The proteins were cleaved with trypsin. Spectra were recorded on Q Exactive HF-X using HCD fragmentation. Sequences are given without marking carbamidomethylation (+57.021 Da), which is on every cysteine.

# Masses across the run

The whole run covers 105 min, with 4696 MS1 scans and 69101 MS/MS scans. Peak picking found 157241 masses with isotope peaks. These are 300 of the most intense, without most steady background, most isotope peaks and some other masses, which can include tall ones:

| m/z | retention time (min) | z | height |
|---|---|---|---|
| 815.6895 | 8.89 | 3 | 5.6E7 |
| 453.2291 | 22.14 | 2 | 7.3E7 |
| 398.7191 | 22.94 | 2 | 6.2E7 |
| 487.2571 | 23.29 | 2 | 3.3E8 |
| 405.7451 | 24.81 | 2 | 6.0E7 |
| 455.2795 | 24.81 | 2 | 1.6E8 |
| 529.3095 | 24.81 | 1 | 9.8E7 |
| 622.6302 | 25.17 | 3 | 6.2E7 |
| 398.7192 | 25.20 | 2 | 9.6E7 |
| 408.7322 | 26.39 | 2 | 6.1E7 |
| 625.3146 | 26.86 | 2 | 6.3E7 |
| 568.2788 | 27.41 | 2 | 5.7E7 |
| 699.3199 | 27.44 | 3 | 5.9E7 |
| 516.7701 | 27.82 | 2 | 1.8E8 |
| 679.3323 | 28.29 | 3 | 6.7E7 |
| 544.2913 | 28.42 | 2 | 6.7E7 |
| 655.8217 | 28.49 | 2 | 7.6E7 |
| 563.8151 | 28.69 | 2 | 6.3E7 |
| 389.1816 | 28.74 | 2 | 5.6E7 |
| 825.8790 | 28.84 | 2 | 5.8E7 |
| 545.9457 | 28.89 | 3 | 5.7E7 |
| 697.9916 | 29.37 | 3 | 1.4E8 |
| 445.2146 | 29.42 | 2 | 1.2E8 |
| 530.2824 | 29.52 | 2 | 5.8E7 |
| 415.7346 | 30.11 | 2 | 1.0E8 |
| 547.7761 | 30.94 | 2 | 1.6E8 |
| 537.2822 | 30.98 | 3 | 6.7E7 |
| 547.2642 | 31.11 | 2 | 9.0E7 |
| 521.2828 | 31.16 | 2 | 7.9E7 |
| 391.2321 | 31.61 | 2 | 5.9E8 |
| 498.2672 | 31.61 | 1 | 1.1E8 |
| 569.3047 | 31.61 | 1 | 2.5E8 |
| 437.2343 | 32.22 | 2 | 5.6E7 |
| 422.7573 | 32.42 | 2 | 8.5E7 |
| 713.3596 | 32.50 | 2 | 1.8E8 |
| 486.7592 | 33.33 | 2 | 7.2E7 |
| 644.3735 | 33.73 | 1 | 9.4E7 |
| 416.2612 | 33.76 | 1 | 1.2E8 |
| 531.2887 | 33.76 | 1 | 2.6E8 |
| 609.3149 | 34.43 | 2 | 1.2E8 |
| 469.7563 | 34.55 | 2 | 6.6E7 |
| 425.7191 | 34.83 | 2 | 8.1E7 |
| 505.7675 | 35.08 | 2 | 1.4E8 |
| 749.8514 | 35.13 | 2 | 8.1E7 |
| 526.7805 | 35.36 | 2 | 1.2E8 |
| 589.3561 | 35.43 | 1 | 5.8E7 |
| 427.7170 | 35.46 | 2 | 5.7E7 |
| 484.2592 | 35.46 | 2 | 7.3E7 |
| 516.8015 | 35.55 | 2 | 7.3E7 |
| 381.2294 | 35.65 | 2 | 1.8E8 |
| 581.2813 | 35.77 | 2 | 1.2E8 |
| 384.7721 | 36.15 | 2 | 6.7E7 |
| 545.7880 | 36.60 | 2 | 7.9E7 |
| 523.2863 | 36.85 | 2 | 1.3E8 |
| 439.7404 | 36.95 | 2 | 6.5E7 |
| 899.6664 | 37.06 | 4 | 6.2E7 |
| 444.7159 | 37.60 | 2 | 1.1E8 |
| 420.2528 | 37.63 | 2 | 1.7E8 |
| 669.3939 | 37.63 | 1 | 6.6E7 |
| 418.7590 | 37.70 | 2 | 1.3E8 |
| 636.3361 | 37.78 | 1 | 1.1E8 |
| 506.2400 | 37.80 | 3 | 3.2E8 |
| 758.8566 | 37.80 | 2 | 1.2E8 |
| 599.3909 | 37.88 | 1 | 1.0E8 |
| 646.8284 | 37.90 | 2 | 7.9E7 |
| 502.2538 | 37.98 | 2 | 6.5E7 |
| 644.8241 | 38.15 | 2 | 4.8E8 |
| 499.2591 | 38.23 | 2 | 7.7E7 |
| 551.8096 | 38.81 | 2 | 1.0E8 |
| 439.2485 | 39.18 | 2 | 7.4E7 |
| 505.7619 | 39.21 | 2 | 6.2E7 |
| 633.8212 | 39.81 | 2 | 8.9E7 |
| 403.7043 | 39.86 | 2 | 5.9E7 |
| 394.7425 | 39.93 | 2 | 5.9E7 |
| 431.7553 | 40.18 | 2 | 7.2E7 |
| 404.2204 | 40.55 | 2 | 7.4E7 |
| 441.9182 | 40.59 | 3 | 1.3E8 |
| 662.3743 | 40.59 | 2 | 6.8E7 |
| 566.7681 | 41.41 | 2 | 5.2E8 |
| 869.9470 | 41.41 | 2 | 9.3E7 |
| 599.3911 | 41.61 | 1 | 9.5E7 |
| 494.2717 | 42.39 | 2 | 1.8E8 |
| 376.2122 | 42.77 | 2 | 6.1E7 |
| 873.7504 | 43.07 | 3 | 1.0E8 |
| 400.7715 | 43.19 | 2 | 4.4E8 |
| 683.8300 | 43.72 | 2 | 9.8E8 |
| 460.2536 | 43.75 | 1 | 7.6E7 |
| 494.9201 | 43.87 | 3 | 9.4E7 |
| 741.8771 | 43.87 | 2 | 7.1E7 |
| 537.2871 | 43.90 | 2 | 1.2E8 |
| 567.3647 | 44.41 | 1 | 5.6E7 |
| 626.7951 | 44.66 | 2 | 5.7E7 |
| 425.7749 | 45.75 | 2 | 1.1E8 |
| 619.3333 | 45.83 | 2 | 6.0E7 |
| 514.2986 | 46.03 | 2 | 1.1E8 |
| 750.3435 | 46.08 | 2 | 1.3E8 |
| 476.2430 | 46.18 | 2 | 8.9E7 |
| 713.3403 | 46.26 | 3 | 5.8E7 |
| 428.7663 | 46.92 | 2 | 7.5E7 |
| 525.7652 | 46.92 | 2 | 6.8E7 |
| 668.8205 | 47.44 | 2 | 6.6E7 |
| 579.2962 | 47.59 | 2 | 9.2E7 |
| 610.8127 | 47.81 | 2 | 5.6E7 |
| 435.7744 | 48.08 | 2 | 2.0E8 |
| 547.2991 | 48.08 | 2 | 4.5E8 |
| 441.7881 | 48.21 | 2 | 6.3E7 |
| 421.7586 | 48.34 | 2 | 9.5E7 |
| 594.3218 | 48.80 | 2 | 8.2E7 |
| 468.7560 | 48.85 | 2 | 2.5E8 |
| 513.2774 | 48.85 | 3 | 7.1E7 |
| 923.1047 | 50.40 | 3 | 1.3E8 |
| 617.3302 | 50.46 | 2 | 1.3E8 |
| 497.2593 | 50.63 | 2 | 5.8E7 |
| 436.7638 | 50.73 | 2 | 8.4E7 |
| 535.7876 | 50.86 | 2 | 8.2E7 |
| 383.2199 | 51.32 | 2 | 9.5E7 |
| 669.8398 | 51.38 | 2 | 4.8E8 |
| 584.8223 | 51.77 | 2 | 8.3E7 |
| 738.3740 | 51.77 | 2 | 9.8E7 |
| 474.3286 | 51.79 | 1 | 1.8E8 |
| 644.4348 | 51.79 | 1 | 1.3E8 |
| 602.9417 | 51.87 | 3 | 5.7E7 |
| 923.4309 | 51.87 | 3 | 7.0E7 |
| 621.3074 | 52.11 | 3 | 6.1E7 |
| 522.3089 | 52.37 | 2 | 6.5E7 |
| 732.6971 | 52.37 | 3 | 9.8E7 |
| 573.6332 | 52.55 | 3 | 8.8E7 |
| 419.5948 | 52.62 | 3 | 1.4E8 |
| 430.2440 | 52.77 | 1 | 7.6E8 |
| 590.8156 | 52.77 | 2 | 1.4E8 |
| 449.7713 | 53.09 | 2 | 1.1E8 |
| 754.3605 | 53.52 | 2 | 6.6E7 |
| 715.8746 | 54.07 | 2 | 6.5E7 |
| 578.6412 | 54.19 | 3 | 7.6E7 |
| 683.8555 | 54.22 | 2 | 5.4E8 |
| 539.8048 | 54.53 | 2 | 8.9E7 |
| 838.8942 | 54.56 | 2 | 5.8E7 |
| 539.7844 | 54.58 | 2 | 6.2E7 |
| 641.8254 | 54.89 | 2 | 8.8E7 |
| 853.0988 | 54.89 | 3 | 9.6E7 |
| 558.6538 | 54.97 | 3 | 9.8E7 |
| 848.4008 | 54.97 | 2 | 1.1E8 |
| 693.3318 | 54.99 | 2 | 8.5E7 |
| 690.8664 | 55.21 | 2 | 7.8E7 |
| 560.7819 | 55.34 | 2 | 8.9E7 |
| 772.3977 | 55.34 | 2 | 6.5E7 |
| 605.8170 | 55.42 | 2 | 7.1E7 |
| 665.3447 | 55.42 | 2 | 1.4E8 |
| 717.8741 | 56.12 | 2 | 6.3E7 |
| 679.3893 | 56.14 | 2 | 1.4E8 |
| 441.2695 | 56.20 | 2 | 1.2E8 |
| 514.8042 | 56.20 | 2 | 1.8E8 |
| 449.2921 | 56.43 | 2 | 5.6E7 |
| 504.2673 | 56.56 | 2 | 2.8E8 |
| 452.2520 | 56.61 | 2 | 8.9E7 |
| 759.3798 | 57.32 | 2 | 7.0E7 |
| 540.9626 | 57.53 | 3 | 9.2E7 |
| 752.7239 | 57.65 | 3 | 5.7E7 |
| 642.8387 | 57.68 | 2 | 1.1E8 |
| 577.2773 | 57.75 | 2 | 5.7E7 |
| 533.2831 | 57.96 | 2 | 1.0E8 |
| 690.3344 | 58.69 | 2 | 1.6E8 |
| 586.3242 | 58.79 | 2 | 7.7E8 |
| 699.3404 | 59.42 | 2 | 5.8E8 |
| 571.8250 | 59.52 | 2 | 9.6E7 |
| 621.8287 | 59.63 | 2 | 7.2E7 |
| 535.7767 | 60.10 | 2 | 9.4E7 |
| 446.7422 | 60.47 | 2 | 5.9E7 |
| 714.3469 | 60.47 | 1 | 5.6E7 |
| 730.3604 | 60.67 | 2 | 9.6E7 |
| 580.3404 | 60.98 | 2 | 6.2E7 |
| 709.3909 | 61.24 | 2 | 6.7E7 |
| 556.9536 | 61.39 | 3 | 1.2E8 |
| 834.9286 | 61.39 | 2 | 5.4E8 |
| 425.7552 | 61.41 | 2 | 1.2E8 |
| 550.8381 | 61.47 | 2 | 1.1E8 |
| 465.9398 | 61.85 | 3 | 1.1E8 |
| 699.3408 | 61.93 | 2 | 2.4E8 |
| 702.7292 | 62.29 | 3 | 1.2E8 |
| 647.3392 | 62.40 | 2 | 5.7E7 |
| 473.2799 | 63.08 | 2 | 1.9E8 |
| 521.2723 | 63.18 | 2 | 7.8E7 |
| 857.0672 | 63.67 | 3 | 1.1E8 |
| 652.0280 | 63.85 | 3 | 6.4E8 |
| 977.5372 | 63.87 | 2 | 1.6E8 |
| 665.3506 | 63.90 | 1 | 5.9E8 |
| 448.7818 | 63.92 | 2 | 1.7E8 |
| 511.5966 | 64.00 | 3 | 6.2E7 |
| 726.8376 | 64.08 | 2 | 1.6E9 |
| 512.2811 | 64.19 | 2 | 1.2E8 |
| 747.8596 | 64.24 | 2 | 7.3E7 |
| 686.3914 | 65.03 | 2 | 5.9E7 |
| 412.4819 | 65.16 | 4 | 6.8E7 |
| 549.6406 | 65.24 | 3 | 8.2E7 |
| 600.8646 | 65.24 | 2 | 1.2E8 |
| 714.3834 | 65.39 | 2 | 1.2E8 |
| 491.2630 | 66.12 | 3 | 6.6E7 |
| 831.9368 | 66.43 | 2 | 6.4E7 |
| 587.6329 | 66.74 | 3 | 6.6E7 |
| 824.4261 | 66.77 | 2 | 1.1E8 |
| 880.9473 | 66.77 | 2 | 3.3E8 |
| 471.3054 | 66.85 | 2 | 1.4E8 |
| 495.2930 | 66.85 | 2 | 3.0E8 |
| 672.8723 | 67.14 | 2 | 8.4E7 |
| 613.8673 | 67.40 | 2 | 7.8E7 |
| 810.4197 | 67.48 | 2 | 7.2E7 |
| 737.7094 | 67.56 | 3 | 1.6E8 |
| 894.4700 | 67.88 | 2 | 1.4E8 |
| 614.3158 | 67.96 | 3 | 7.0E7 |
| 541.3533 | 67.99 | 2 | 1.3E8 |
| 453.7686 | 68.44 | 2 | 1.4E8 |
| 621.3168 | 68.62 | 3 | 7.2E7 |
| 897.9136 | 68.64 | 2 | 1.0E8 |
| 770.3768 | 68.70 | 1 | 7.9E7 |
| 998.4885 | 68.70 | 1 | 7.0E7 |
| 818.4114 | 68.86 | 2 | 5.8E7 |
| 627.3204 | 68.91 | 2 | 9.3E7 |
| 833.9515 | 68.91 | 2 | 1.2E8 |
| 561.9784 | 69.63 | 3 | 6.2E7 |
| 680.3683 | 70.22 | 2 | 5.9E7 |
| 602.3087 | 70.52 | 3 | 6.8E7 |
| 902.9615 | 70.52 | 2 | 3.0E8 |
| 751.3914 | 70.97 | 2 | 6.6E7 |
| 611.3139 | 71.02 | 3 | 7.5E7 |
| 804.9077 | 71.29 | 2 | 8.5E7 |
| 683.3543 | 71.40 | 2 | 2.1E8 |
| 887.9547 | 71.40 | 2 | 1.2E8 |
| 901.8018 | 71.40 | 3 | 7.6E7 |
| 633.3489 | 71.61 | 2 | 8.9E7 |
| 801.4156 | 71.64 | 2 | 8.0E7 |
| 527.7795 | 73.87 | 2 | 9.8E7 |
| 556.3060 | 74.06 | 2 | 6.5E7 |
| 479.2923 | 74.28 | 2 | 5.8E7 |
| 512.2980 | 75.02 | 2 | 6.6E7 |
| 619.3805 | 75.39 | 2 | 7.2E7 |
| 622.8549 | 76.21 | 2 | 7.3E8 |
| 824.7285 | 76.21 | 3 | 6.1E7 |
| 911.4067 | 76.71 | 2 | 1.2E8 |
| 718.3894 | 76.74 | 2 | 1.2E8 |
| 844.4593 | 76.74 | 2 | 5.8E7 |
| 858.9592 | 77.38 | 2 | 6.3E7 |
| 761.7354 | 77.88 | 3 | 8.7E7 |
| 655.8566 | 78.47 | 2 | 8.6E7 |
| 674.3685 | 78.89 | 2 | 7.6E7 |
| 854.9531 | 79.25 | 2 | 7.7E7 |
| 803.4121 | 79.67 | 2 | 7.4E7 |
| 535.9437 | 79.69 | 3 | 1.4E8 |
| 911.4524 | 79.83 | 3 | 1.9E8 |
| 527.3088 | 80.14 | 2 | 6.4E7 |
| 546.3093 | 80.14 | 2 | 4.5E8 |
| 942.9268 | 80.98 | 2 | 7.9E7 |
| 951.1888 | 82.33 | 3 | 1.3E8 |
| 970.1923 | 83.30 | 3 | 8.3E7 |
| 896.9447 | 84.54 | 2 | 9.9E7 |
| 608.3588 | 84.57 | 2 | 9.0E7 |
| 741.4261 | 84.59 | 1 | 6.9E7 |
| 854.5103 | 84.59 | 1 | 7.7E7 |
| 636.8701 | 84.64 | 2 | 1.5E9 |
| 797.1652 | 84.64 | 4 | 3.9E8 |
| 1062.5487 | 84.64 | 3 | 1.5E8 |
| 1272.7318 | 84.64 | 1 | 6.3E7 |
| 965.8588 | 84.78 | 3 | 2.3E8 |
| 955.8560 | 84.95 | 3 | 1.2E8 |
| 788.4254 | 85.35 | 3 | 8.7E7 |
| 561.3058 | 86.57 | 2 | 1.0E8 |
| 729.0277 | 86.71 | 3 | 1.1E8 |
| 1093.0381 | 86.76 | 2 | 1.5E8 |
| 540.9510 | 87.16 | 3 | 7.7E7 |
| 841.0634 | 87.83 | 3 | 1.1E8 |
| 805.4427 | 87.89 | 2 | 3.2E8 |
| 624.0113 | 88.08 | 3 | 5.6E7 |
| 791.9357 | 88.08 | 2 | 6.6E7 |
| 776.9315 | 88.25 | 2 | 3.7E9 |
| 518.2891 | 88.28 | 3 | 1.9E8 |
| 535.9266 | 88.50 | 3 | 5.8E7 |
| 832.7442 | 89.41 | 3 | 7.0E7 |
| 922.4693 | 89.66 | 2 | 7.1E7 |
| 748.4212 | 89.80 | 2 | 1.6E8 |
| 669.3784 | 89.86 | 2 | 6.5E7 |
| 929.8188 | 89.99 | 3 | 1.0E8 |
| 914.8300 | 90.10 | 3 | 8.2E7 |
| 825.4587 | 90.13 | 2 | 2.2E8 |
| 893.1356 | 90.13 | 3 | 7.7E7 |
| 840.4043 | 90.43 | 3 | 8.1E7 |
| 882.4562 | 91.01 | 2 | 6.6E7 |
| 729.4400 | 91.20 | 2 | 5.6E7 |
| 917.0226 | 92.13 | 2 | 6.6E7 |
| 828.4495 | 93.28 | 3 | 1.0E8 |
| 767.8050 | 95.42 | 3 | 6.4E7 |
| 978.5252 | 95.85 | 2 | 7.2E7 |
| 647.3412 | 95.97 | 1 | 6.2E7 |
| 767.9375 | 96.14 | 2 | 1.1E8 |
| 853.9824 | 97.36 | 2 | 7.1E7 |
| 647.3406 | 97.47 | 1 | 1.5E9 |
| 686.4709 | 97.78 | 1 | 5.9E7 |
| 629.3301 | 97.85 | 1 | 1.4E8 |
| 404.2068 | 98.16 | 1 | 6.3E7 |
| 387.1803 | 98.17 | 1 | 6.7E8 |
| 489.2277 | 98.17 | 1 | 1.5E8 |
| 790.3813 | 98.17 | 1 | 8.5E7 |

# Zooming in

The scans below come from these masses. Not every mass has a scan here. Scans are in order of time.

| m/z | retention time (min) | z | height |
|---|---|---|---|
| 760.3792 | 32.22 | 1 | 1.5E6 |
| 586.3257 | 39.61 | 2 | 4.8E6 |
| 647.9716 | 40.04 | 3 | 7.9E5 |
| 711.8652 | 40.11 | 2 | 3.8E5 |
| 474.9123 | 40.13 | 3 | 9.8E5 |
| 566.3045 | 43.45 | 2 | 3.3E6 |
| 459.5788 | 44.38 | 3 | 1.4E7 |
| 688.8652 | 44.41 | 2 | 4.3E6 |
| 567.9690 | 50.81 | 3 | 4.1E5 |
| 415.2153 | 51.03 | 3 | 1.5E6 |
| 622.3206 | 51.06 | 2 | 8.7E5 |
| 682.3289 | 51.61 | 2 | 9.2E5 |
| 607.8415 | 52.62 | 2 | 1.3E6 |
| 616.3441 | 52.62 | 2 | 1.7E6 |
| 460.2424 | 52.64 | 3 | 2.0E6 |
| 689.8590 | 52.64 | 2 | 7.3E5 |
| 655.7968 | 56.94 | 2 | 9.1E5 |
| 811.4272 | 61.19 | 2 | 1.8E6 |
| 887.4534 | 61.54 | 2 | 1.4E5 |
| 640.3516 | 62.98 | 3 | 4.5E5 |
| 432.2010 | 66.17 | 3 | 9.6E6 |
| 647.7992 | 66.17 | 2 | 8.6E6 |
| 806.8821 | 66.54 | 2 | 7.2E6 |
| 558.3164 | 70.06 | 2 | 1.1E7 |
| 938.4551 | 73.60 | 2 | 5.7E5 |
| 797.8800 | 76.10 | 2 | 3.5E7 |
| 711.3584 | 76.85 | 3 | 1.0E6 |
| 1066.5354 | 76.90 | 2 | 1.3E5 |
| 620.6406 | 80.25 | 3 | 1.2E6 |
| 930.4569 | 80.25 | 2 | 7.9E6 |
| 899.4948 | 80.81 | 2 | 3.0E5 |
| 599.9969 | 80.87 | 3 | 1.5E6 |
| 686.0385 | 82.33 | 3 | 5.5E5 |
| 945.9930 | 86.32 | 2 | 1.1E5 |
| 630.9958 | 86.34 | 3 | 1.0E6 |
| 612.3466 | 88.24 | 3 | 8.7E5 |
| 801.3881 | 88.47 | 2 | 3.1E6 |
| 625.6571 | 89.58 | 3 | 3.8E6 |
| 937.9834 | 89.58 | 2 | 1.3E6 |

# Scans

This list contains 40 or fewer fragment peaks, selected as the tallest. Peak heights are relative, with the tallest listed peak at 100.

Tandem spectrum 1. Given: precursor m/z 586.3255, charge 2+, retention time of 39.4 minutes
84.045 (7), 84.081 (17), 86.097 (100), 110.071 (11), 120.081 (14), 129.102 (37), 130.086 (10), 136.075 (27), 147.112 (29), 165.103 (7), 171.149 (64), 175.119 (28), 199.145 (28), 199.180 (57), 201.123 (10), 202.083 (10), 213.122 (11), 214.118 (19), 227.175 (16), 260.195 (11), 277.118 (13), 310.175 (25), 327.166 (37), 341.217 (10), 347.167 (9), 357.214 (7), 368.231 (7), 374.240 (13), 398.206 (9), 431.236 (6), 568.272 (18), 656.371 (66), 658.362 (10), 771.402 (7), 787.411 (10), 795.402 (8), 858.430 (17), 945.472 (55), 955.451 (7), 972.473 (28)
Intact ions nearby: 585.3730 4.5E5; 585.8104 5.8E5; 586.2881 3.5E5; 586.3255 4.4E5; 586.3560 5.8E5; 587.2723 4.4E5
Annotated peaks:
175.119: y1 +R
431.236: y3 +QQ
787.411: y6 +E[+14.0157]NV
945.472: y8 +SA
227.175: b2 +II
199.180: a2
84.045: imm(Q-NH3)
86.097: imm(L/I)
Call: IISAE[+14.0157]NVQQR
Assignment confidence: doubtful

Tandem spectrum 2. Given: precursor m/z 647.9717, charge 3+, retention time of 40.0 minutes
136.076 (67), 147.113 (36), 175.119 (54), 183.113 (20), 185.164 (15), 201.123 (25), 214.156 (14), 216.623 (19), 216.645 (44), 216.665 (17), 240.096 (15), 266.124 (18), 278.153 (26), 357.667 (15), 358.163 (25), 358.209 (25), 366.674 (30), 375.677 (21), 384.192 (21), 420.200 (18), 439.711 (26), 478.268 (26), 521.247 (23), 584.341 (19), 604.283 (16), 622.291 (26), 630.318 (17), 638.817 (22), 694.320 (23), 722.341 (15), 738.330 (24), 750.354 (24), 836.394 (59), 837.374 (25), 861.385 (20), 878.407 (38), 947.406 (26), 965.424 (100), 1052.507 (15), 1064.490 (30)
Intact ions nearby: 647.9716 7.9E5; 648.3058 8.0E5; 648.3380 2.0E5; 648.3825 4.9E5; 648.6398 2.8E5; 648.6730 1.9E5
Annotated peaks:
147.113: y1 +K
278.153: y2 +M
478.268: y4 +SL
722.341: y6 +DE
836.394: y7 +N
965.424: y8 +E
1064.490: y9 +V
521.247: b5
622.291: b6 +T
750.354: b7 +Q
375.677: b7++
878.407: b8 +Q
439.711: b8++
947.406: y8-H2O
738.330: y13-NH3++
604.283: b6-H2O
366.674: b7-H2O++
861.385: b8-NH3
183.113: int SL-H2O
201.123: int SL
266.124: int HQ
Call: SPHQATQQVENDESLMK
Assignment confidence: confident

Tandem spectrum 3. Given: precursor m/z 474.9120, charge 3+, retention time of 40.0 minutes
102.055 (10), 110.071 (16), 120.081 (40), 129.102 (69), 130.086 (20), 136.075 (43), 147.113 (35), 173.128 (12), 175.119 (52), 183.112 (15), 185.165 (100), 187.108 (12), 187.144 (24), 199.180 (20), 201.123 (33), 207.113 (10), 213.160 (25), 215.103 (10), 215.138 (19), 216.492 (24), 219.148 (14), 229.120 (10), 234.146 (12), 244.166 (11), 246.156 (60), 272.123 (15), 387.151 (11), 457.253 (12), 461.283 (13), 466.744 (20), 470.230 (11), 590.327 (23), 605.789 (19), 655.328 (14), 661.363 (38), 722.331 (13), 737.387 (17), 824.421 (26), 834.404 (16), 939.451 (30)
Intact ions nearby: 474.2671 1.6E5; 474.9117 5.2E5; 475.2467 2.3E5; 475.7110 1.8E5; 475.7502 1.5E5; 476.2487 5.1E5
Annotated peaks:
175.119: y1 +R
461.283: y4 +ASK
661.363: y6 +EA
824.421: y7 +Y
939.451: y8 +D
470.230: y8++
605.789: y11++ +GDV
655.328: y12++ +V
213.160: b2 +LV
185.165: a2
272.123: int VGD
387.151: int GDVD
102.055: imm(E)
136.075: imm(Y)
Call: LVGDVDYEAASKR
Assignment confidence: fairly confident

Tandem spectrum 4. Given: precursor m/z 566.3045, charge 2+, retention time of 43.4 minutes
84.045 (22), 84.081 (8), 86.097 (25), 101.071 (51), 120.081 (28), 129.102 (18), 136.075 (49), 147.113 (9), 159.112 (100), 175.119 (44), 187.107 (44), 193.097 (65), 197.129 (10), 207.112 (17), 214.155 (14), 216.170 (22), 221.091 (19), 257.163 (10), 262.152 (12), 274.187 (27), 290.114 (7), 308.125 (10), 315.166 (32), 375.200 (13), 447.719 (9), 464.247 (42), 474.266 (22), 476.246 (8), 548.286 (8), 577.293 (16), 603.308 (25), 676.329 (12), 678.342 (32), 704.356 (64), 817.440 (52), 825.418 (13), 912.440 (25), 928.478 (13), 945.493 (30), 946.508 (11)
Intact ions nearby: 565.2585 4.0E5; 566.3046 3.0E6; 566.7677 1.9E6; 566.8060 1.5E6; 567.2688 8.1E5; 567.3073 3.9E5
Annotated peaks:
175.119: y1 +R
274.187: y2 +V
474.266: y4 +AE
603.308: y5 +E
704.356: y6 +T
817.440: y7 +L
945.493: y8 +Q
187.107: b2 +SV
315.166: b3 +Q
257.163: y2-NH3
928.478: y8-NH3
464.247: y8-H2O++
159.112: a2
84.045: imm(E-H2O)
86.097: imm(L/I)
101.071: imm(Q)
Call: SVQLTEAEVR
Assignment confidence: confident
Further peaks fit a co-eluting peptide: GYSFTTTAER [z=2] - b2 221.091, b3 308.125, y3 375.200, y4 476.246, y5 577.293, y6 678.342, y8 912.440

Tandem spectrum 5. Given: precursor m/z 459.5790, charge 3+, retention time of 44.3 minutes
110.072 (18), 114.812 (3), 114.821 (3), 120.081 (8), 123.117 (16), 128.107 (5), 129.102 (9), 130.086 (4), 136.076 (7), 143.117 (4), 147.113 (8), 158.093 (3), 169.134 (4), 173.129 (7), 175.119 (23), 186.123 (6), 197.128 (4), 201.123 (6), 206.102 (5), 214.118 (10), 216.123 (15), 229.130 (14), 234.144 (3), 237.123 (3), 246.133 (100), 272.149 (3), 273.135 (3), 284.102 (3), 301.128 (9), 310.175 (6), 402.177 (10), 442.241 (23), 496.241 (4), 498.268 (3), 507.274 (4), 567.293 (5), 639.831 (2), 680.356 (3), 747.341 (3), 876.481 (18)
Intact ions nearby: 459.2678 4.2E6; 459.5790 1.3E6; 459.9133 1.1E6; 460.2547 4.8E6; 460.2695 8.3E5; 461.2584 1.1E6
Annotated peaks:
147.113: y1 +K
310.175: y2 +Y
876.481: y8
507.274: y9++ +H
201.123: b2 +VT
129.102: y1-H2O
130.086: y1-NH3
498.268: y9-H2O++
173.129: a2
402.177: int TYH
110.072: imm(H)
136.076: imm(Y)
Call: VTYHPLIAGDYK
Assignment confidence: fairly confident

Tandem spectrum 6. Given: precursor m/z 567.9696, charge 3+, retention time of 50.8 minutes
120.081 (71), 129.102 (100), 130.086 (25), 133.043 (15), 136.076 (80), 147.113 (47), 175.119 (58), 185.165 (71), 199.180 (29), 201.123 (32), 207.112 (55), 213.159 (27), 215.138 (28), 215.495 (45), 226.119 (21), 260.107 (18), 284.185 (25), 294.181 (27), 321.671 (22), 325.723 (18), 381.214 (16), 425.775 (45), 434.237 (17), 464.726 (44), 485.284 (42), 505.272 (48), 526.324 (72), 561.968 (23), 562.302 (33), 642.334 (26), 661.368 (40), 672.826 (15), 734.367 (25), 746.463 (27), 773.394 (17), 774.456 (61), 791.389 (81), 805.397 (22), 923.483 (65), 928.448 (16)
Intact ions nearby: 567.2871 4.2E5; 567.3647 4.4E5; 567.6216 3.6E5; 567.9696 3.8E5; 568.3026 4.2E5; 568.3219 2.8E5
Annotated peaks:
175.119: y1 +R
734.367: y6
791.389: y7 +G
928.448: y8 +H
464.726: y8++
773.394: y13++
562.302: b4
661.368: b5 +V
774.456: b6 +L
561.968: p-H2O+++
136.076: imm(Y)
Call: RYELVLHGTEISER
Assignment confidence: confident

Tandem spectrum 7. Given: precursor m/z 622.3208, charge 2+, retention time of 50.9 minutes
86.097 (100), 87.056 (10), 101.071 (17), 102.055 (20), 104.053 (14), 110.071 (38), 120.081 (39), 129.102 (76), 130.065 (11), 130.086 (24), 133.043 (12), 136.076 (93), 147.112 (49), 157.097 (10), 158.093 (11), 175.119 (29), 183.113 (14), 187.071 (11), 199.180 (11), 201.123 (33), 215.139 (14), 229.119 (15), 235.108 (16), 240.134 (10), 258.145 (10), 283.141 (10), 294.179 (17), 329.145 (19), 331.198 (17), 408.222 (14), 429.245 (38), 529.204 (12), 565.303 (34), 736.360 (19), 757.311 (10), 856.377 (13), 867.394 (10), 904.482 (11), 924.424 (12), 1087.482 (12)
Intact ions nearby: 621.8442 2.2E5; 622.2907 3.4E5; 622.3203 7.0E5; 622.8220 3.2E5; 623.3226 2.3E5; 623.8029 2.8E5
Annotated peaks:
147.112: y1 +K
529.204: b4
757.311: b6 +VE
856.377: b7 +V
129.102: y1-H2O
130.086: y1-NH3
258.145: y2-NH3
235.108: a2
86.097: imm(L/I)
101.071: imm(Q)
102.055: imm(E)
110.071: imm(H)
120.081: imm(F)
Call: DFEHVEVLQK
Assignment confidence: fairly confident

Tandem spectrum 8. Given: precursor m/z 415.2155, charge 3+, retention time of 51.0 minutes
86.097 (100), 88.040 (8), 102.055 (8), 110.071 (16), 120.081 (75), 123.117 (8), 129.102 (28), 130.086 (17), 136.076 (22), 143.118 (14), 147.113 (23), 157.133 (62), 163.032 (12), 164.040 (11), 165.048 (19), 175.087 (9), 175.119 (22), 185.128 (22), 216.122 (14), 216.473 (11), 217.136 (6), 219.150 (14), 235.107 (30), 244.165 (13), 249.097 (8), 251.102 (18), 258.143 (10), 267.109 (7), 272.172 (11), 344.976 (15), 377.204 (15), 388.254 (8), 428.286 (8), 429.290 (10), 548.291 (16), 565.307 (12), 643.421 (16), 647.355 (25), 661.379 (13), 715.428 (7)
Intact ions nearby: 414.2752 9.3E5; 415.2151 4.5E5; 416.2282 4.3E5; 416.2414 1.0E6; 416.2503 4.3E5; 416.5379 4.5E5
Annotated peaks:
147.113: y1 +K
388.254: y3 +LQ
244.165: y4++ +V
715.428: y6 +VE
129.102: y1-H2O
130.086: y1-NH3
258.143: y2-NH3
88.040: a1
235.107: a2
249.097: int EH-H2O
267.109: int EH
86.097: imm(L/I)
102.055: imm(E)
110.071: imm(H)
120.081: imm(F)
Call: DFEHVEVLQK
Assignment confidence: fairly confident

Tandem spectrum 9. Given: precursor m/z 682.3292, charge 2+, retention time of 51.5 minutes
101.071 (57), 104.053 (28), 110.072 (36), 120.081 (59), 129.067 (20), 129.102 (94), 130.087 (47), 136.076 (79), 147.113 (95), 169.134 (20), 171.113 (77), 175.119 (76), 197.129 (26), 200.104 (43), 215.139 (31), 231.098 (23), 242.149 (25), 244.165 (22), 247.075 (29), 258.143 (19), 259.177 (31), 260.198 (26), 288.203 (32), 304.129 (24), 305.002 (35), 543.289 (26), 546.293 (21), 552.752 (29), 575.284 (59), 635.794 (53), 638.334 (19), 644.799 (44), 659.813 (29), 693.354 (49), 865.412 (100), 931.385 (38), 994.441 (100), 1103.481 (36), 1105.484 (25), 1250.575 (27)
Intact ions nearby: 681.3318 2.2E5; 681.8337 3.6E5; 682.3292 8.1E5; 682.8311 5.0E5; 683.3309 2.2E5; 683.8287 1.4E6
Annotated peaks:
175.119: y1 +R
288.203: y2 +I
546.293: y4 +EE
693.354: y5 +F
865.412: y7 +GD
994.441: y8 +E
1250.575: y11 +GAQ
171.113: b2 +LG
242.149: b3 +A
1105.484: y9-NH3
552.752: y9-H2O++
101.071: imm(Q)
120.081: imm(F)
Call: LGAQEGDFEEIR
Assignment confidence: confident

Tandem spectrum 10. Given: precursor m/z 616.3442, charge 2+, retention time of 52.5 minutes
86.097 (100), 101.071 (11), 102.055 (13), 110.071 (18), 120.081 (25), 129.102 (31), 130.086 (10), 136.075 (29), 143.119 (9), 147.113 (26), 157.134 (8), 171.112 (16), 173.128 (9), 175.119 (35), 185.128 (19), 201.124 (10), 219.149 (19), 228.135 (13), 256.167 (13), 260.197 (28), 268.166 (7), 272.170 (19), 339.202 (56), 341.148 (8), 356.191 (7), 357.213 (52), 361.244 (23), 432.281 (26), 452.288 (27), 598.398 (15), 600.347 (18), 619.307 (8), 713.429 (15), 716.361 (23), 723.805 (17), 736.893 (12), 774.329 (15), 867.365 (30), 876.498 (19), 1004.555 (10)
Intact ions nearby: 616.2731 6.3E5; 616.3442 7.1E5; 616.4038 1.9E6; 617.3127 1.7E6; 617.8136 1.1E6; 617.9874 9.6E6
Annotated peaks:
175.119: y1 +R
272.170: y2 +P
600.347: y5 +NTI
713.429: y6 +I
357.213: y6++
876.498: y7 +Y
1004.555: y8 +Q
228.135: b2 +LN
356.191: b3 +Q
86.097: imm(L/I)
101.071: imm(Q)
136.075: imm(Y)
Call: LNQYINTIPR
Assignment confidence: confident

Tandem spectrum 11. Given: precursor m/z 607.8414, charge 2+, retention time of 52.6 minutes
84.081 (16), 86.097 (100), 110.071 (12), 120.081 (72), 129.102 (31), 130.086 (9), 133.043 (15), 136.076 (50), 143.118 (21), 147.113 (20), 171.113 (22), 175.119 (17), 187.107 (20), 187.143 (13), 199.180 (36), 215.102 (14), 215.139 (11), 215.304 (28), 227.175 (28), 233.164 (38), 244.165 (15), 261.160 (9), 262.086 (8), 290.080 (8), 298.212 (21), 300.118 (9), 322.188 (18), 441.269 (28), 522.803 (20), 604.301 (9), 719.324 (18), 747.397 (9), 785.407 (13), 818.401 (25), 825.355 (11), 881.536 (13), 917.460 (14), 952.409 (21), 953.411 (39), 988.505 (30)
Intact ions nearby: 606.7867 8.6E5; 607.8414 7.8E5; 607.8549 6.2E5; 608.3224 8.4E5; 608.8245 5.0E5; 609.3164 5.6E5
Annotated peaks:
175.119: y1 +R
604.301: y5
719.324: y6 +D
818.401: y7 +V
917.460: y8 +V
988.505: y9 +A
227.175: b2 +IL
298.212: b3 +A
199.180: a2
86.097: imm(L/I)
Call: ILAVVDESNVR
Assignment confidence: confident

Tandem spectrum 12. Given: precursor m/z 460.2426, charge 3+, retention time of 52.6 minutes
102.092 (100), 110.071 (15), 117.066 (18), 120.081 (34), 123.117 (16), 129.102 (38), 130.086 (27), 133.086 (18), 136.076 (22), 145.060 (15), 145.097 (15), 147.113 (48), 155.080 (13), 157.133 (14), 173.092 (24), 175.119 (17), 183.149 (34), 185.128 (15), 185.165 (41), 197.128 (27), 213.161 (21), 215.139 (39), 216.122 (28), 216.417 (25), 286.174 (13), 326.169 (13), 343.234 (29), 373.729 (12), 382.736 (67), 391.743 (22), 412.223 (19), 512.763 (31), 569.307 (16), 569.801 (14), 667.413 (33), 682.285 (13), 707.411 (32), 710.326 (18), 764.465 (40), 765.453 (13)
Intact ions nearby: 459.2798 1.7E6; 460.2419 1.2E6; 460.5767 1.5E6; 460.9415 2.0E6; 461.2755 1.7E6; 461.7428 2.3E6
Annotated peaks:
147.113: y1 +K
343.234: y3 +PV
512.763: y9++
569.307: y10++ +L
412.223: y11+++ +P
145.060: b2 +SG
129.102: y1-H2O
130.086: y1-NH3
117.066: a2
110.071: imm(H)
Call: SGPLSGDHWVPVK
Assignment confidence: confident

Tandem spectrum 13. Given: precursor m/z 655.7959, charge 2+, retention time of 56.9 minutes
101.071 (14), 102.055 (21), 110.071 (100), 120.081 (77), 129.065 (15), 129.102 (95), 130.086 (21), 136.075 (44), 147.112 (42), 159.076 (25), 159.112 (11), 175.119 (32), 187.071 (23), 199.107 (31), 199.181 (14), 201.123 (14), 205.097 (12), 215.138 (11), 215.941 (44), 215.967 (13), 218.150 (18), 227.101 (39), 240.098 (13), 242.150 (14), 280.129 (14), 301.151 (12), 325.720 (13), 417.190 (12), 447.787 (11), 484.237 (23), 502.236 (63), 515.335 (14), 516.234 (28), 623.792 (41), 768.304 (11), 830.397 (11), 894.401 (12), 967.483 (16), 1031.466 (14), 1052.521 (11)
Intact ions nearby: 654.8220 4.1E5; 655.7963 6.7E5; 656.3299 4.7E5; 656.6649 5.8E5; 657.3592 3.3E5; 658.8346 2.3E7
Annotated peaks:
280.129: y3 +FGG
417.190: y4 +H
768.304: y7 +GM[+15.9949]F
301.151: b3 +KGD
894.401: b8
1031.466: b9 +H
516.234: b9++
623.792: p-CH4SO++
102.055: imm(E)
110.071: imm(H)
120.081: imm(F)
Call: KGDELGM[+15.9949]FHFGG
Assignment confidence: leaning

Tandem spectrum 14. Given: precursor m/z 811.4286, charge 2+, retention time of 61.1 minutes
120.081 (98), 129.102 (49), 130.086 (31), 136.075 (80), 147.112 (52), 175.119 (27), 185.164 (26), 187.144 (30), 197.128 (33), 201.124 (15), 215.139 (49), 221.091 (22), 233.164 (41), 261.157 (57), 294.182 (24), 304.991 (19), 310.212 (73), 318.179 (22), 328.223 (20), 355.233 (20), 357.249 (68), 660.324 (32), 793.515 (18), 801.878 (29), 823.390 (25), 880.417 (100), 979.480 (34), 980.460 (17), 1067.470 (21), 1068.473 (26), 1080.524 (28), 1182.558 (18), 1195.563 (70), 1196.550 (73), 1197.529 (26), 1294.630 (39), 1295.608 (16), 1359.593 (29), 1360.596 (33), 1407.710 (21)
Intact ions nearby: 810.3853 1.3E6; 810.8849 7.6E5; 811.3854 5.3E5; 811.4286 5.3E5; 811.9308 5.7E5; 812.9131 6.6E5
Annotated peaks:
147.112: y1 +K
261.157: y2 +N
660.324: y6
823.390: y7 +Y
880.417: y8 +G
979.480: y9 +V
1080.524: y10 +T
1195.563: y11 +D
1294.630: y12 +V
1407.710: y13 +I
215.139: b2 +LT
328.223: b3 +I
129.102: y1-H2O
130.086: y1-NH3
197.128: b2-H2O
310.212: b3-H2O
187.144: a2
201.124: int TV
221.091: int GY
136.075: imm(Y)
Call: LTIVDTVGYGDQVNK
Assignment confidence: confident

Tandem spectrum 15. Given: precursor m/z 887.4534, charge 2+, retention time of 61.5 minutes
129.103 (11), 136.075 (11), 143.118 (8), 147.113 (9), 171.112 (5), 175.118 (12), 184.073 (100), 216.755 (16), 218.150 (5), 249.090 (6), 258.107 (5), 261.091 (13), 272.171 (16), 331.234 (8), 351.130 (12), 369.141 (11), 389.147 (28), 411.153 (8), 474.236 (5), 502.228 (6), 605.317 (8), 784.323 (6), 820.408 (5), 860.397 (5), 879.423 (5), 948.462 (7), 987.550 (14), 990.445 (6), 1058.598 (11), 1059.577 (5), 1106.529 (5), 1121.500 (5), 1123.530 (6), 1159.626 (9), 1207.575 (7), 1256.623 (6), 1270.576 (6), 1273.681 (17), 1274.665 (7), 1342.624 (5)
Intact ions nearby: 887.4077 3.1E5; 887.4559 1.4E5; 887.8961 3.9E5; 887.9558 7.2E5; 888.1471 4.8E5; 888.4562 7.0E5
Annotated peaks: -
Call: unidentified

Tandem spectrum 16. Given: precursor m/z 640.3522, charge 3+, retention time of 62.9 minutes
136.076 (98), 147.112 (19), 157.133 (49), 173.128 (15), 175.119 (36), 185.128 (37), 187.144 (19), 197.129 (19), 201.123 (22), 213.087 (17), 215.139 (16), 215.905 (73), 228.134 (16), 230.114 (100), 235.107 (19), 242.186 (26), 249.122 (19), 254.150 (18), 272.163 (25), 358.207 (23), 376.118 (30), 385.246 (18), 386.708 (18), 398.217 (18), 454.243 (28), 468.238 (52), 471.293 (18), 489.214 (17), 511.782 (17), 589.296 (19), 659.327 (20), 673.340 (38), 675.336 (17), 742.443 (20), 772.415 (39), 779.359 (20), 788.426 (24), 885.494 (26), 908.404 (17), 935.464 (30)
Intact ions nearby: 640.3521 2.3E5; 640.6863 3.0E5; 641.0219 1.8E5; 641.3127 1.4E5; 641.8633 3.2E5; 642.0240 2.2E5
Annotated peaks:
230.114: y2 +PN
358.207: y3 +K
471.293: y4 +L
742.443: y7 +GTL
185.128: b2 +AL
673.340: b6
772.415: b7 +V
386.708: b7++
935.464: b8 +Y
468.238: b8++
589.296: b10++ +LE
213.087: y2-NH3
659.327: b12-H2O++
885.494: b16-NH3++
157.133: a2
187.144: int TL-CO
197.129: int TL-H2O
215.139: int TL
242.186: int LK
385.246: int GTLL
136.076: imm(Y)
Call: ALVDHHVYLEGTLLKPN
Assignment confidence: confident

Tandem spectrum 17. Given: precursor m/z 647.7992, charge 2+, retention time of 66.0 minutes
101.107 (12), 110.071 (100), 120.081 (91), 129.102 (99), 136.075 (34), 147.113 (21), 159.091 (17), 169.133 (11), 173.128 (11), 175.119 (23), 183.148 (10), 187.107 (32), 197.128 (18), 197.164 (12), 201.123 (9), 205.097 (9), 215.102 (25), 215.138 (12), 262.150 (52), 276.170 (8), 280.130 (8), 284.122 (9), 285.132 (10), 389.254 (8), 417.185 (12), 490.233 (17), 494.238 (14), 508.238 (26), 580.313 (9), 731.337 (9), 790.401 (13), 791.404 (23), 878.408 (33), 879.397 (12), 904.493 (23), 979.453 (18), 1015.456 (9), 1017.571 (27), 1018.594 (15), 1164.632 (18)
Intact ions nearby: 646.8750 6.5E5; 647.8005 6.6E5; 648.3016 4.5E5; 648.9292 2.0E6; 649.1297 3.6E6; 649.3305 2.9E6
Annotated peaks:
280.130: y3 +FGG
417.185: y4 +H
731.337: b7
878.408: b8 +F
1015.456: b9 +H
508.238: b9++
284.122: b3-NH3
101.107: a1
110.071: imm(H)
120.081: imm(F)
Call: KGDELGMFHFGG
Assignment confidence: leaning

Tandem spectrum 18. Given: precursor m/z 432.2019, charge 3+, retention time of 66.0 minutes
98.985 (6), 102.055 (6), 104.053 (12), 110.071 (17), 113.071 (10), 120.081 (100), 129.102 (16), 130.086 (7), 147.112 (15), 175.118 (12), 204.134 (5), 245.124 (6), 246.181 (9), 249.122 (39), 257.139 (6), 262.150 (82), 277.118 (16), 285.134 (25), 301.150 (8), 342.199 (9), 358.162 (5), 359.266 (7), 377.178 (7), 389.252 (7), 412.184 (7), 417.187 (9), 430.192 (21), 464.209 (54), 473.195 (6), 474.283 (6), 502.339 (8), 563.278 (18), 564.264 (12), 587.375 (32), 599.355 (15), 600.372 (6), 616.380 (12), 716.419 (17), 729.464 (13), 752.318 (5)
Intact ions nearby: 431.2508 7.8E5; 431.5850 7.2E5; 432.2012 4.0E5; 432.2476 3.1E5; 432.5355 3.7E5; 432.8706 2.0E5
Annotated peaks:
417.187: y4
752.318: y7 +GMF
301.150: b3 +KGD
430.192: b4 +E
412.184: b4-H2O
358.162: int DEL
473.195: int GMFH
102.055: imm(E)
104.053: imm(M)
110.071: imm(H)
120.081: imm(F)
Call: KGDELGMFHFGG
Assignment confidence: fairly confident

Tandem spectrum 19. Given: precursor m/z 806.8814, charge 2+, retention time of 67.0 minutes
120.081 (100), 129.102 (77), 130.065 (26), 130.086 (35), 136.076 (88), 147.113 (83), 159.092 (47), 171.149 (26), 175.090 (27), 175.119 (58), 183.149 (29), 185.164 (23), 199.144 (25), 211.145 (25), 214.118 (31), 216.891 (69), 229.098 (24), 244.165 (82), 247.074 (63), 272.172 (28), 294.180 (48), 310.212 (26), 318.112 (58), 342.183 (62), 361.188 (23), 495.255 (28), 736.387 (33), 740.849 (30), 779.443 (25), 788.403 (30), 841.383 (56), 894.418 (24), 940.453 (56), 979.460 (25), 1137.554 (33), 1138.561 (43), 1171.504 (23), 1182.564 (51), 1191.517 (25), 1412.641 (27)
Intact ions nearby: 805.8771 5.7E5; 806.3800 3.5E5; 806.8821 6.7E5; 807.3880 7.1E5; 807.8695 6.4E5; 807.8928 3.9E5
Annotated peaks:
147.113: y1 +K
244.165: y2 +P
894.418: y8
229.098: b2 +MP
342.183: b3 +L
129.102: y1-H2O
130.086: y1-NH3
310.212: int PLV
120.081: imm(F)
Call: MPLVM[+15.9949]EFTDESAPK picked at isotope +2
Assignment confidence: leaning

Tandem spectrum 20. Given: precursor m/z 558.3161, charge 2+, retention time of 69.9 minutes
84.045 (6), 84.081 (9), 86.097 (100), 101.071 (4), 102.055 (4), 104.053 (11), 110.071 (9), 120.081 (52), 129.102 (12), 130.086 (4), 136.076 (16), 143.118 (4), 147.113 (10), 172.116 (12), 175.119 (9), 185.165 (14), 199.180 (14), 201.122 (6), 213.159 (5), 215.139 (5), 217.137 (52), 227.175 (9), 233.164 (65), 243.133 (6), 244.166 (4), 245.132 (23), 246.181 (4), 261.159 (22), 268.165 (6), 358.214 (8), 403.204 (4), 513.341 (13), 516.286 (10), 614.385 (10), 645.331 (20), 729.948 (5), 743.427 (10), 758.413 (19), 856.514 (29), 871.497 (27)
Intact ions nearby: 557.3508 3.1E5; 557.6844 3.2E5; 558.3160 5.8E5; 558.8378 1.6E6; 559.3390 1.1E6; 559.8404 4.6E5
Annotated peaks:
175.119: y1 +R
403.204: y3 +NN
516.286: y4 +L
645.331: y5 +E
758.413: y6 +L
871.497: y7 +L
245.132: b2 +MI
358.214: b3 +L
217.137: a2
199.180: int IL-CO
215.139: int LE-CO
227.175: int IL
243.133: int LE
84.045: imm(E-H2O)
86.097: imm(L/I)
102.055: imm(E)
104.053: imm(M)
Call: MILLELNNR
Assignment confidence: confident

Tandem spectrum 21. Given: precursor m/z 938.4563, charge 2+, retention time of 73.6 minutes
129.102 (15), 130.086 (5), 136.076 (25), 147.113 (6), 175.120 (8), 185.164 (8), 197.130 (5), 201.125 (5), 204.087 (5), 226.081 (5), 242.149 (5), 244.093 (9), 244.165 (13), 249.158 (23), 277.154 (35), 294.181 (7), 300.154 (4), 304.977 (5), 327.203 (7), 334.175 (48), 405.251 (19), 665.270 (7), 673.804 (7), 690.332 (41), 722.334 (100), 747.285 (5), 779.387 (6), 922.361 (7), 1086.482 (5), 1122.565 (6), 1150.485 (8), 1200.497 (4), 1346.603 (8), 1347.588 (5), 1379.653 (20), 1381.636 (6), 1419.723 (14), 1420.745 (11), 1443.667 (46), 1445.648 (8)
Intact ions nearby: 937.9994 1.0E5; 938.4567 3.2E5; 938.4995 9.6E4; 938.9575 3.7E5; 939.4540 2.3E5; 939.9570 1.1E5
Annotated peaks:
147.113: y1 +K
244.165: y2 +P
665.270: y5 +M[+15.9949]CN
1150.485: y10
1346.603: y12 +PV
673.804: y12++
1443.667: y13 +P
722.334: y13++
277.154: b2 +YL
334.175: b3 +G
129.102: y1-H2O
130.086: y1-NH3
1086.482: y10-CH4SO
1379.653: y13-CH4SO
690.332: y13-CH4SO++
249.158: a2
197.130: int VP
294.181: int VPP
300.154: int LDA
136.076: imm(Y)
Call: YLGVPPVLDAADM[+15.9949]CNPK
Assignment confidence: confident

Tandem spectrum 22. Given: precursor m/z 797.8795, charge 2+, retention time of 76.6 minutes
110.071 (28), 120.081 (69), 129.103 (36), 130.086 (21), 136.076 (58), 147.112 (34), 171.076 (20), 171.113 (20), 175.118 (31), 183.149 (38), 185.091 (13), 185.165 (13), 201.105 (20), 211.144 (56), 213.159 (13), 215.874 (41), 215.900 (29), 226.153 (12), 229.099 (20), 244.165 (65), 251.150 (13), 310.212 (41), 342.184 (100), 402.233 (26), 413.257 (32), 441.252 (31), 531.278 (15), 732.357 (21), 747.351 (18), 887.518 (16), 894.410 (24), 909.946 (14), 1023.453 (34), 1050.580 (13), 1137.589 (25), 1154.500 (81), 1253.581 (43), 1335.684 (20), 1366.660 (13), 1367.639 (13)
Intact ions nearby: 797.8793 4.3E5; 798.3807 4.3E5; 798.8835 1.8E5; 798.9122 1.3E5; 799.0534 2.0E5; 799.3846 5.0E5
Annotated peaks:
147.112: y1 +K
244.165: y2 +P
402.233: y4 +SA
531.278: y5 +E
747.351: y7 +TD
1023.453: y9 +EF
1154.500: y10 +M
1366.660: y12 +LV
732.357: y13++ +P
229.099: b2 +MP
342.184: b3 +L
441.252: b4 +V
129.103: y1-H2O
130.086: y1-NH3
226.153: y2-H2O
201.105: a2
413.257: a4
183.149: int PL-CO
185.165: int LV-CO
211.144: int PL
213.159: int LV
310.212: int PLV
120.081: imm(F)
Call: MPLVMEFTDESAPK
Assignment confidence: confident

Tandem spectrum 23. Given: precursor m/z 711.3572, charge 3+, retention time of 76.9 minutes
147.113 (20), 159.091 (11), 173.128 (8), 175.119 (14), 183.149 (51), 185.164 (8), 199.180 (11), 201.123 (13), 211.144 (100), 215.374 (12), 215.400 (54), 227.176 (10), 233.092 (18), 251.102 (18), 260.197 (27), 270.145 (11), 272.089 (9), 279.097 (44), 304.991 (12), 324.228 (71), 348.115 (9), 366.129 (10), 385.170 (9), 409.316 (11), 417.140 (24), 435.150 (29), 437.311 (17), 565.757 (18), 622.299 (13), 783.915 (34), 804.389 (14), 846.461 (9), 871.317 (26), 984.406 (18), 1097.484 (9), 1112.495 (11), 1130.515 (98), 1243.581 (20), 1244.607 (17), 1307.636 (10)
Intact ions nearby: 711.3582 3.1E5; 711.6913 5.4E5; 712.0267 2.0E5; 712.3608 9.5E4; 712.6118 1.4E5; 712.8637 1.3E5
Annotated peaks:
147.113: y1 +K
260.197: y2 +L
804.389: y6
1130.515: y9 +PND
565.757: y9++
1243.581: y10 +L
622.299: y10++
783.915: y13++ +PLI
279.097: b2 +YD
366.129: b3 +S
1112.495: y9-H2O
348.115: b3-H2O
435.150: b4-H2O
251.102: a2
324.228: int IPL
437.311: int IPLI
Call: YDSSIPLILPNDHEYDLK
Assignment confidence: fairly confident

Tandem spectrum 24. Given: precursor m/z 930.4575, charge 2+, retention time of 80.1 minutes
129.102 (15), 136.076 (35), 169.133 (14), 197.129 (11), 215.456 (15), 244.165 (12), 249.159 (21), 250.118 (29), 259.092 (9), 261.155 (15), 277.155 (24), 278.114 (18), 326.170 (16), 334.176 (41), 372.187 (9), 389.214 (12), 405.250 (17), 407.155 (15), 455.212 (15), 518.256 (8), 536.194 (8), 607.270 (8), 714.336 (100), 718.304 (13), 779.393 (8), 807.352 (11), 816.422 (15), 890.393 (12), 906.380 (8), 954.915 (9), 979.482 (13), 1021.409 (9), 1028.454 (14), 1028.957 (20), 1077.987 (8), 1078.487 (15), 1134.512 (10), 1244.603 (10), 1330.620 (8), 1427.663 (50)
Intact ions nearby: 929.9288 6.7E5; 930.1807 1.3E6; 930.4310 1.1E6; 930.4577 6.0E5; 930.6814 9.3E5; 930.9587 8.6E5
Compared with scan 21, the neutral mass is about 16.00 Da lighter. Shared peaks include scan 21's b2, b3 and y2. Moved by the same mass, divided by the ion's charge: that scan's y12 to 1330.620, y13 to 1427.663, y13++ to 714.336.
Annotated peaks:
244.165: y2 +PK
906.380: y8
1021.409: y9 +D
1330.620: y12 +PVL
1427.663: y13 +P
714.336: y13++
277.155: b2 +YL
334.176: b3 +G
129.102: y1-H2O
249.159: a2
169.133: int VP-CO
197.129: int VP
136.076: imm(Y)
Call: YLGVPPVLDAADMCNPK
Assignment confidence: confident

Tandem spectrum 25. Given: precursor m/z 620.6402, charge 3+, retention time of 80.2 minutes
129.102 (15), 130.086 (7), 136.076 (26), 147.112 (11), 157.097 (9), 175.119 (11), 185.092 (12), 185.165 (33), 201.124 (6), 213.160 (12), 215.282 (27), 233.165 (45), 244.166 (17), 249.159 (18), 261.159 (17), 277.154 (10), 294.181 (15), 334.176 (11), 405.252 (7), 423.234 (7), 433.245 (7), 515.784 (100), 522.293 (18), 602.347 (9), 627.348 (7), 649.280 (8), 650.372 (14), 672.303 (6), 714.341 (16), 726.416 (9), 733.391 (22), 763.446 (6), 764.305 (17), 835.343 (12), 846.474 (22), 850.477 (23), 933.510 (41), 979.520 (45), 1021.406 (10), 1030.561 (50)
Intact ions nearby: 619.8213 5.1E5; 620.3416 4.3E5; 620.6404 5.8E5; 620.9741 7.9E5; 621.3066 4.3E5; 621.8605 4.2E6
Same neutral mass as scan 24, at another charge and at about the same time. The peaks in common include that scan's b2, b3, y2, y9 and y13++.
Annotated peaks:
147.112: y1 +K
244.166: y2 +P
649.280: y5 +MCN
764.305: y6 +D
835.343: y7 +A
1021.406: y9 +DA
714.341: y13++
277.154: b2 +YL
334.176: b3 +G
433.245: b4 +V
627.348: b6 +PP
726.416: b7 +V
129.102: y1-H2O
130.086: y1-NH3
249.159: a2
405.252: a4
294.181: int VPP
522.293: int PPVLD
136.076: imm(Y)
Call: YLGVPPVLDAADMCNPK
Assignment confidence: confident

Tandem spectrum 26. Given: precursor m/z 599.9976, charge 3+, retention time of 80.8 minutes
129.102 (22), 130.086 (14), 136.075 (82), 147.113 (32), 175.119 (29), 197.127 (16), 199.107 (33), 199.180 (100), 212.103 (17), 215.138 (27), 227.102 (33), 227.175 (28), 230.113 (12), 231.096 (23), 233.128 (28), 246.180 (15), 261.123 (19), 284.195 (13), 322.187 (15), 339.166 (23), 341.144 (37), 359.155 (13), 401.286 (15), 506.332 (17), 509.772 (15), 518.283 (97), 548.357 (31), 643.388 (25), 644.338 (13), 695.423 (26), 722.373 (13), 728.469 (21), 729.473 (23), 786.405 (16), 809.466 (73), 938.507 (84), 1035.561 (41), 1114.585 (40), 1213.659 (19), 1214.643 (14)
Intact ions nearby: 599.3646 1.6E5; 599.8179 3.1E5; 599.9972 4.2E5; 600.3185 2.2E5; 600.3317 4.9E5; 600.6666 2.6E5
Annotated peaks:
147.113: y1 +K
246.180: y2 +V
506.332: y4 +FL
643.388: y5 +H
1114.585: y9
1213.659: y10 +V
722.373: y12++ +TE
786.405: y14++ +GA
227.175: b2 +IL
284.195: b3 +G
129.102: y1-H2O
130.086: y1-NH3
199.180: a2
212.103: int GAT-H2O
230.113: int GAT
359.155: int GATE
Call: ILGATEVDNEIHFLVK
Assignment confidence: confident

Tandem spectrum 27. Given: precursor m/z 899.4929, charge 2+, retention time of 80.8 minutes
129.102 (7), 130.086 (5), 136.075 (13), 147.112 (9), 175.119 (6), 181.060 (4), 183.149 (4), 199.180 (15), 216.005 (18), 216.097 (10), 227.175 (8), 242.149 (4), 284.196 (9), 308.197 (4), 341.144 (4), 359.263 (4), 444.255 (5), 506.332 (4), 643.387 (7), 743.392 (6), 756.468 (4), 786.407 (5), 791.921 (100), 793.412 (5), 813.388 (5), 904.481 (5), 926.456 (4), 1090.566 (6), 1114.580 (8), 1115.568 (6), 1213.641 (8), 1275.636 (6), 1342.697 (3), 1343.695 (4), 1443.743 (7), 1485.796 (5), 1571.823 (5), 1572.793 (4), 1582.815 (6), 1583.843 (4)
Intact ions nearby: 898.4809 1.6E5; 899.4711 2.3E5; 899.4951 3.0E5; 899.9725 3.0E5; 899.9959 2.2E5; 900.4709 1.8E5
Same neutral mass as scan 26, in a different charge state and at about the same time. Recurring here: scan 26's b2, b3, y1, y4, y5, y9, y10 and y14++.
Annotated peaks:
147.112: y1 +K
359.263: y3 +LV
506.332: y4 +F
643.387: y5 +H
756.468: y6 +I
1114.580: y9 +DNE
1213.641: y10 +V
1342.697: y11 +E
1443.743: y12 +T
1571.823: y14 +GA
786.407: y14++
227.175: b2 +IL
284.196: b3 +G
129.102: y1-H2O
130.086: y1-NH3
1275.636: b12-NH3
199.180: a2
242.149: int LGA
1343.695: y11 isotope
Call: ILGATEVDNEIHFLVK
Assignment confidence: confident

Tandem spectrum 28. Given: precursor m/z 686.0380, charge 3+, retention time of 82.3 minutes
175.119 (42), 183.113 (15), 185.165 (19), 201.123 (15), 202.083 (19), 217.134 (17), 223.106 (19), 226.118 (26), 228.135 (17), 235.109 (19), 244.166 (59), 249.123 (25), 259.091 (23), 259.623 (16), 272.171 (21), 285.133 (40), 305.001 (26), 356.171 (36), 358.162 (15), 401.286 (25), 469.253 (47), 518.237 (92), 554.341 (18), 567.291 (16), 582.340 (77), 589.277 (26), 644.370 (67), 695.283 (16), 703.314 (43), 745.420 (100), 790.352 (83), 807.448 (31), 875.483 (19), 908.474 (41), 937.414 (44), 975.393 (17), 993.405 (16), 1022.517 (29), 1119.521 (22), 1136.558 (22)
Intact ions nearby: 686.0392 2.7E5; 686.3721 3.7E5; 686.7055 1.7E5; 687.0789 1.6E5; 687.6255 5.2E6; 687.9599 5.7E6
Annotated peaks: -
Call: no reliable match

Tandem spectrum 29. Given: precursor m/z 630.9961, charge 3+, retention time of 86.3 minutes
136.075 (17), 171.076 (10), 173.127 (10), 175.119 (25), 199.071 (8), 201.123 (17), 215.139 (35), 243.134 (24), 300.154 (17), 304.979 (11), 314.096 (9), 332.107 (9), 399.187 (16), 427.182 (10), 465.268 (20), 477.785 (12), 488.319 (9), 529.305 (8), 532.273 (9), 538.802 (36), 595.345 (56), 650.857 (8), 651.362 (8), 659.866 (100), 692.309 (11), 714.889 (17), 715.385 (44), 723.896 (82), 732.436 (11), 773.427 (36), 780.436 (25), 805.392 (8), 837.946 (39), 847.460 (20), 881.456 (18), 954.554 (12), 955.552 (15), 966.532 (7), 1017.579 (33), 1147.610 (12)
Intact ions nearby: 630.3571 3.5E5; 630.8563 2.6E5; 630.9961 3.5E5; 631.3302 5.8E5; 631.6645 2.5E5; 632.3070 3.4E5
Annotated peaks:
175.119: y1 +R
529.305: y5
773.427: y7 +PF
465.268: y8++ +R
538.802: y9++ +F
595.345: y10++ +L
659.866: y11++ +E
723.896: y12++ +Q
780.436: y13++ +L
837.946: y14++ +D
881.456: y15++ +S
332.107: b3 +ESD
650.857: y11-H2O++
651.362: y11-NH3++
714.889: y12-H2O++
715.385: y12-NH3++
199.071: b2-H2O
314.096: b3-H2O
427.182: b4-H2O
173.127: int IS-CO
201.123: int IS
215.139: int EL-CO
243.134: int EL
Call: ESDLQELFRPFGPISR
Assignment confidence: confident

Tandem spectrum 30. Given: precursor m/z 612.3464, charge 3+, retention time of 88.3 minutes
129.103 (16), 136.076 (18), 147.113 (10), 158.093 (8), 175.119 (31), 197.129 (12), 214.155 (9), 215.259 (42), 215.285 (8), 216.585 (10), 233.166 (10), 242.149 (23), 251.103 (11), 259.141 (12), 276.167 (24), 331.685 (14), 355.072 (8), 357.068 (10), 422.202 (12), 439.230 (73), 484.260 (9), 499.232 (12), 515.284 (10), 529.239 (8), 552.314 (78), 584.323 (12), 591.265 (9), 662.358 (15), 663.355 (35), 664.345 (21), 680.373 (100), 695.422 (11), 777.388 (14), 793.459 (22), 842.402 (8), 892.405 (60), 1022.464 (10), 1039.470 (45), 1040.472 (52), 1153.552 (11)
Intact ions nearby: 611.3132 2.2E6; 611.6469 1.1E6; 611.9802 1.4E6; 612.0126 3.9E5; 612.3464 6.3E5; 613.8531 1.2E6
Annotated peaks:
147.113: y1 +K
695.422: y7
529.239: b4
842.402: b7 +VVD
129.103: y1-H2O
251.103: a2
136.076: imm(Y)
Call: DYIHVVDLALGHVAALK picked at isotope +1
Assignment confidence: tentative

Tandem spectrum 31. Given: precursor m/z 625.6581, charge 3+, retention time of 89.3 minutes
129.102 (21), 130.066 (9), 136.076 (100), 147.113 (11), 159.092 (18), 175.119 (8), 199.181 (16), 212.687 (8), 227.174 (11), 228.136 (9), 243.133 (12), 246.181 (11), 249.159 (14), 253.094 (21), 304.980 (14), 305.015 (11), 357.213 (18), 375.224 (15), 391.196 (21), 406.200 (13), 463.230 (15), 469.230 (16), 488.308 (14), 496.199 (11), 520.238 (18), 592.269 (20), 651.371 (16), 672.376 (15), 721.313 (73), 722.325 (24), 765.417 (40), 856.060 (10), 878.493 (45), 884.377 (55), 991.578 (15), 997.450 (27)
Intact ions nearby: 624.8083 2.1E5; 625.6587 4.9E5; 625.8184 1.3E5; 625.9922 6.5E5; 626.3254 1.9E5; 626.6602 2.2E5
Annotated peaks:
147.113: y1 +K
246.181: y2 +V
375.224: y3 +E
488.308: y4 +I
651.371: y5 +Y
765.417: y6 +N
878.493: y7 +I
991.578: y8 +I
253.094: b2 +HD
463.230: b4 +PI
592.269: b5 +E
721.313: b6 +E
884.377: b7 +Y
997.450: b8 +I
129.102: y1-H2O
357.213: y3-H2O
199.181: int II-CO
227.174: int II
228.136: int IN
243.133: int IE
391.196: int INY
406.200: int EYI
469.230: int PIEE
520.238: int NYIE
136.076: imm(Y)
Call: HDPIEEYIINYIEVK
Assignment confidence: confident

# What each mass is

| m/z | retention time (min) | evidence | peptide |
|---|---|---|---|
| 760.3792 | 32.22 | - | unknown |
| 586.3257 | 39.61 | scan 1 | IISAE[+14.0157]NVQQR (only a guess) |
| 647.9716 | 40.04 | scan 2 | SPHQATQQVENDESLMK |
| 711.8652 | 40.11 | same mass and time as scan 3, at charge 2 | LVGDVDYEAASKR |
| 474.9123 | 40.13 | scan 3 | LVGDVDYEAASKR |
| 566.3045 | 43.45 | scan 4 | SVQLTEAEVR |
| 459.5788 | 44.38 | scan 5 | VTYHPLIAGDYK |
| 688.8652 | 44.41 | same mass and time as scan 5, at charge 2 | VTYHPLIAGDYK |
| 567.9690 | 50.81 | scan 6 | RYELVLHGTEISER |
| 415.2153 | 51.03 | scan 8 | DFEHVEVLQK |
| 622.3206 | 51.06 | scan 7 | DFEHVEVLQK |
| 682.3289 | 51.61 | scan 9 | LGAQEGDFEEIR |
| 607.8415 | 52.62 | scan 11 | ILAVVDESNVR |
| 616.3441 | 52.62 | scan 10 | LNQYINTIPR |
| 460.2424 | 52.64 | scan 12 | SGPLSGDHWVPVK |
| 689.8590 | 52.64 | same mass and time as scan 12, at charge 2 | SGPLSGDHWVPVK |
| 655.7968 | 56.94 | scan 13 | KGDELGM[+15.9949]FHFGG (uncertain) |
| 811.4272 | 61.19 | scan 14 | LTIVDTVGYGDQVNK |
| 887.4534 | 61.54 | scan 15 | unknown |
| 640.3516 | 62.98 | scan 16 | ALVDHHVYLEGTLLKPN |
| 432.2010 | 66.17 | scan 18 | KGDELGMFHFGG |
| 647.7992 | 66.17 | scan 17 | KGDELGMFHFGG (uncertain) |
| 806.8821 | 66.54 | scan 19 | MPLVM[+15.9949]EFTDESAPK picked at isotope +2 (uncertain) |
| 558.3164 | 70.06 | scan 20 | MILLELNNR |
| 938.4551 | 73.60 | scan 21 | YLGVPPVLDAADM[+15.9949]CNPK |
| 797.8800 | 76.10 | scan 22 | MPLVMEFTDESAPK |
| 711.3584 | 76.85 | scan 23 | YDSSIPLILPNDHEYDLK |
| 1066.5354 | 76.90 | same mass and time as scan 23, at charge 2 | YDSSIPLILPNDHEYDLK |
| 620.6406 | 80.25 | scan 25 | YLGVPPVLDAADMCNPK |
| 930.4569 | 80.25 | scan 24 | YLGVPPVLDAADMCNPK |
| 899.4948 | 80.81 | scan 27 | ILGATEVDNEIHFLVK |
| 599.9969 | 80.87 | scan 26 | ILGATEVDNEIHFLVK |
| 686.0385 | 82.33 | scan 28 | unknown |
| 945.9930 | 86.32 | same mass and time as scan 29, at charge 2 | ESDLQELFRPFGPISR |
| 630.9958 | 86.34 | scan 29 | ESDLQELFRPFGPISR |
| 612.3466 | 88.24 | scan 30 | DYIHVVDLALGHVAALK picked at isotope +1 (uncertain) |
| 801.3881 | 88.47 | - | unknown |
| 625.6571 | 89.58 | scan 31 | HDPIEEYIINYIEVK |
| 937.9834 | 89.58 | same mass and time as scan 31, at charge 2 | HDPIEEYIINYIEVK |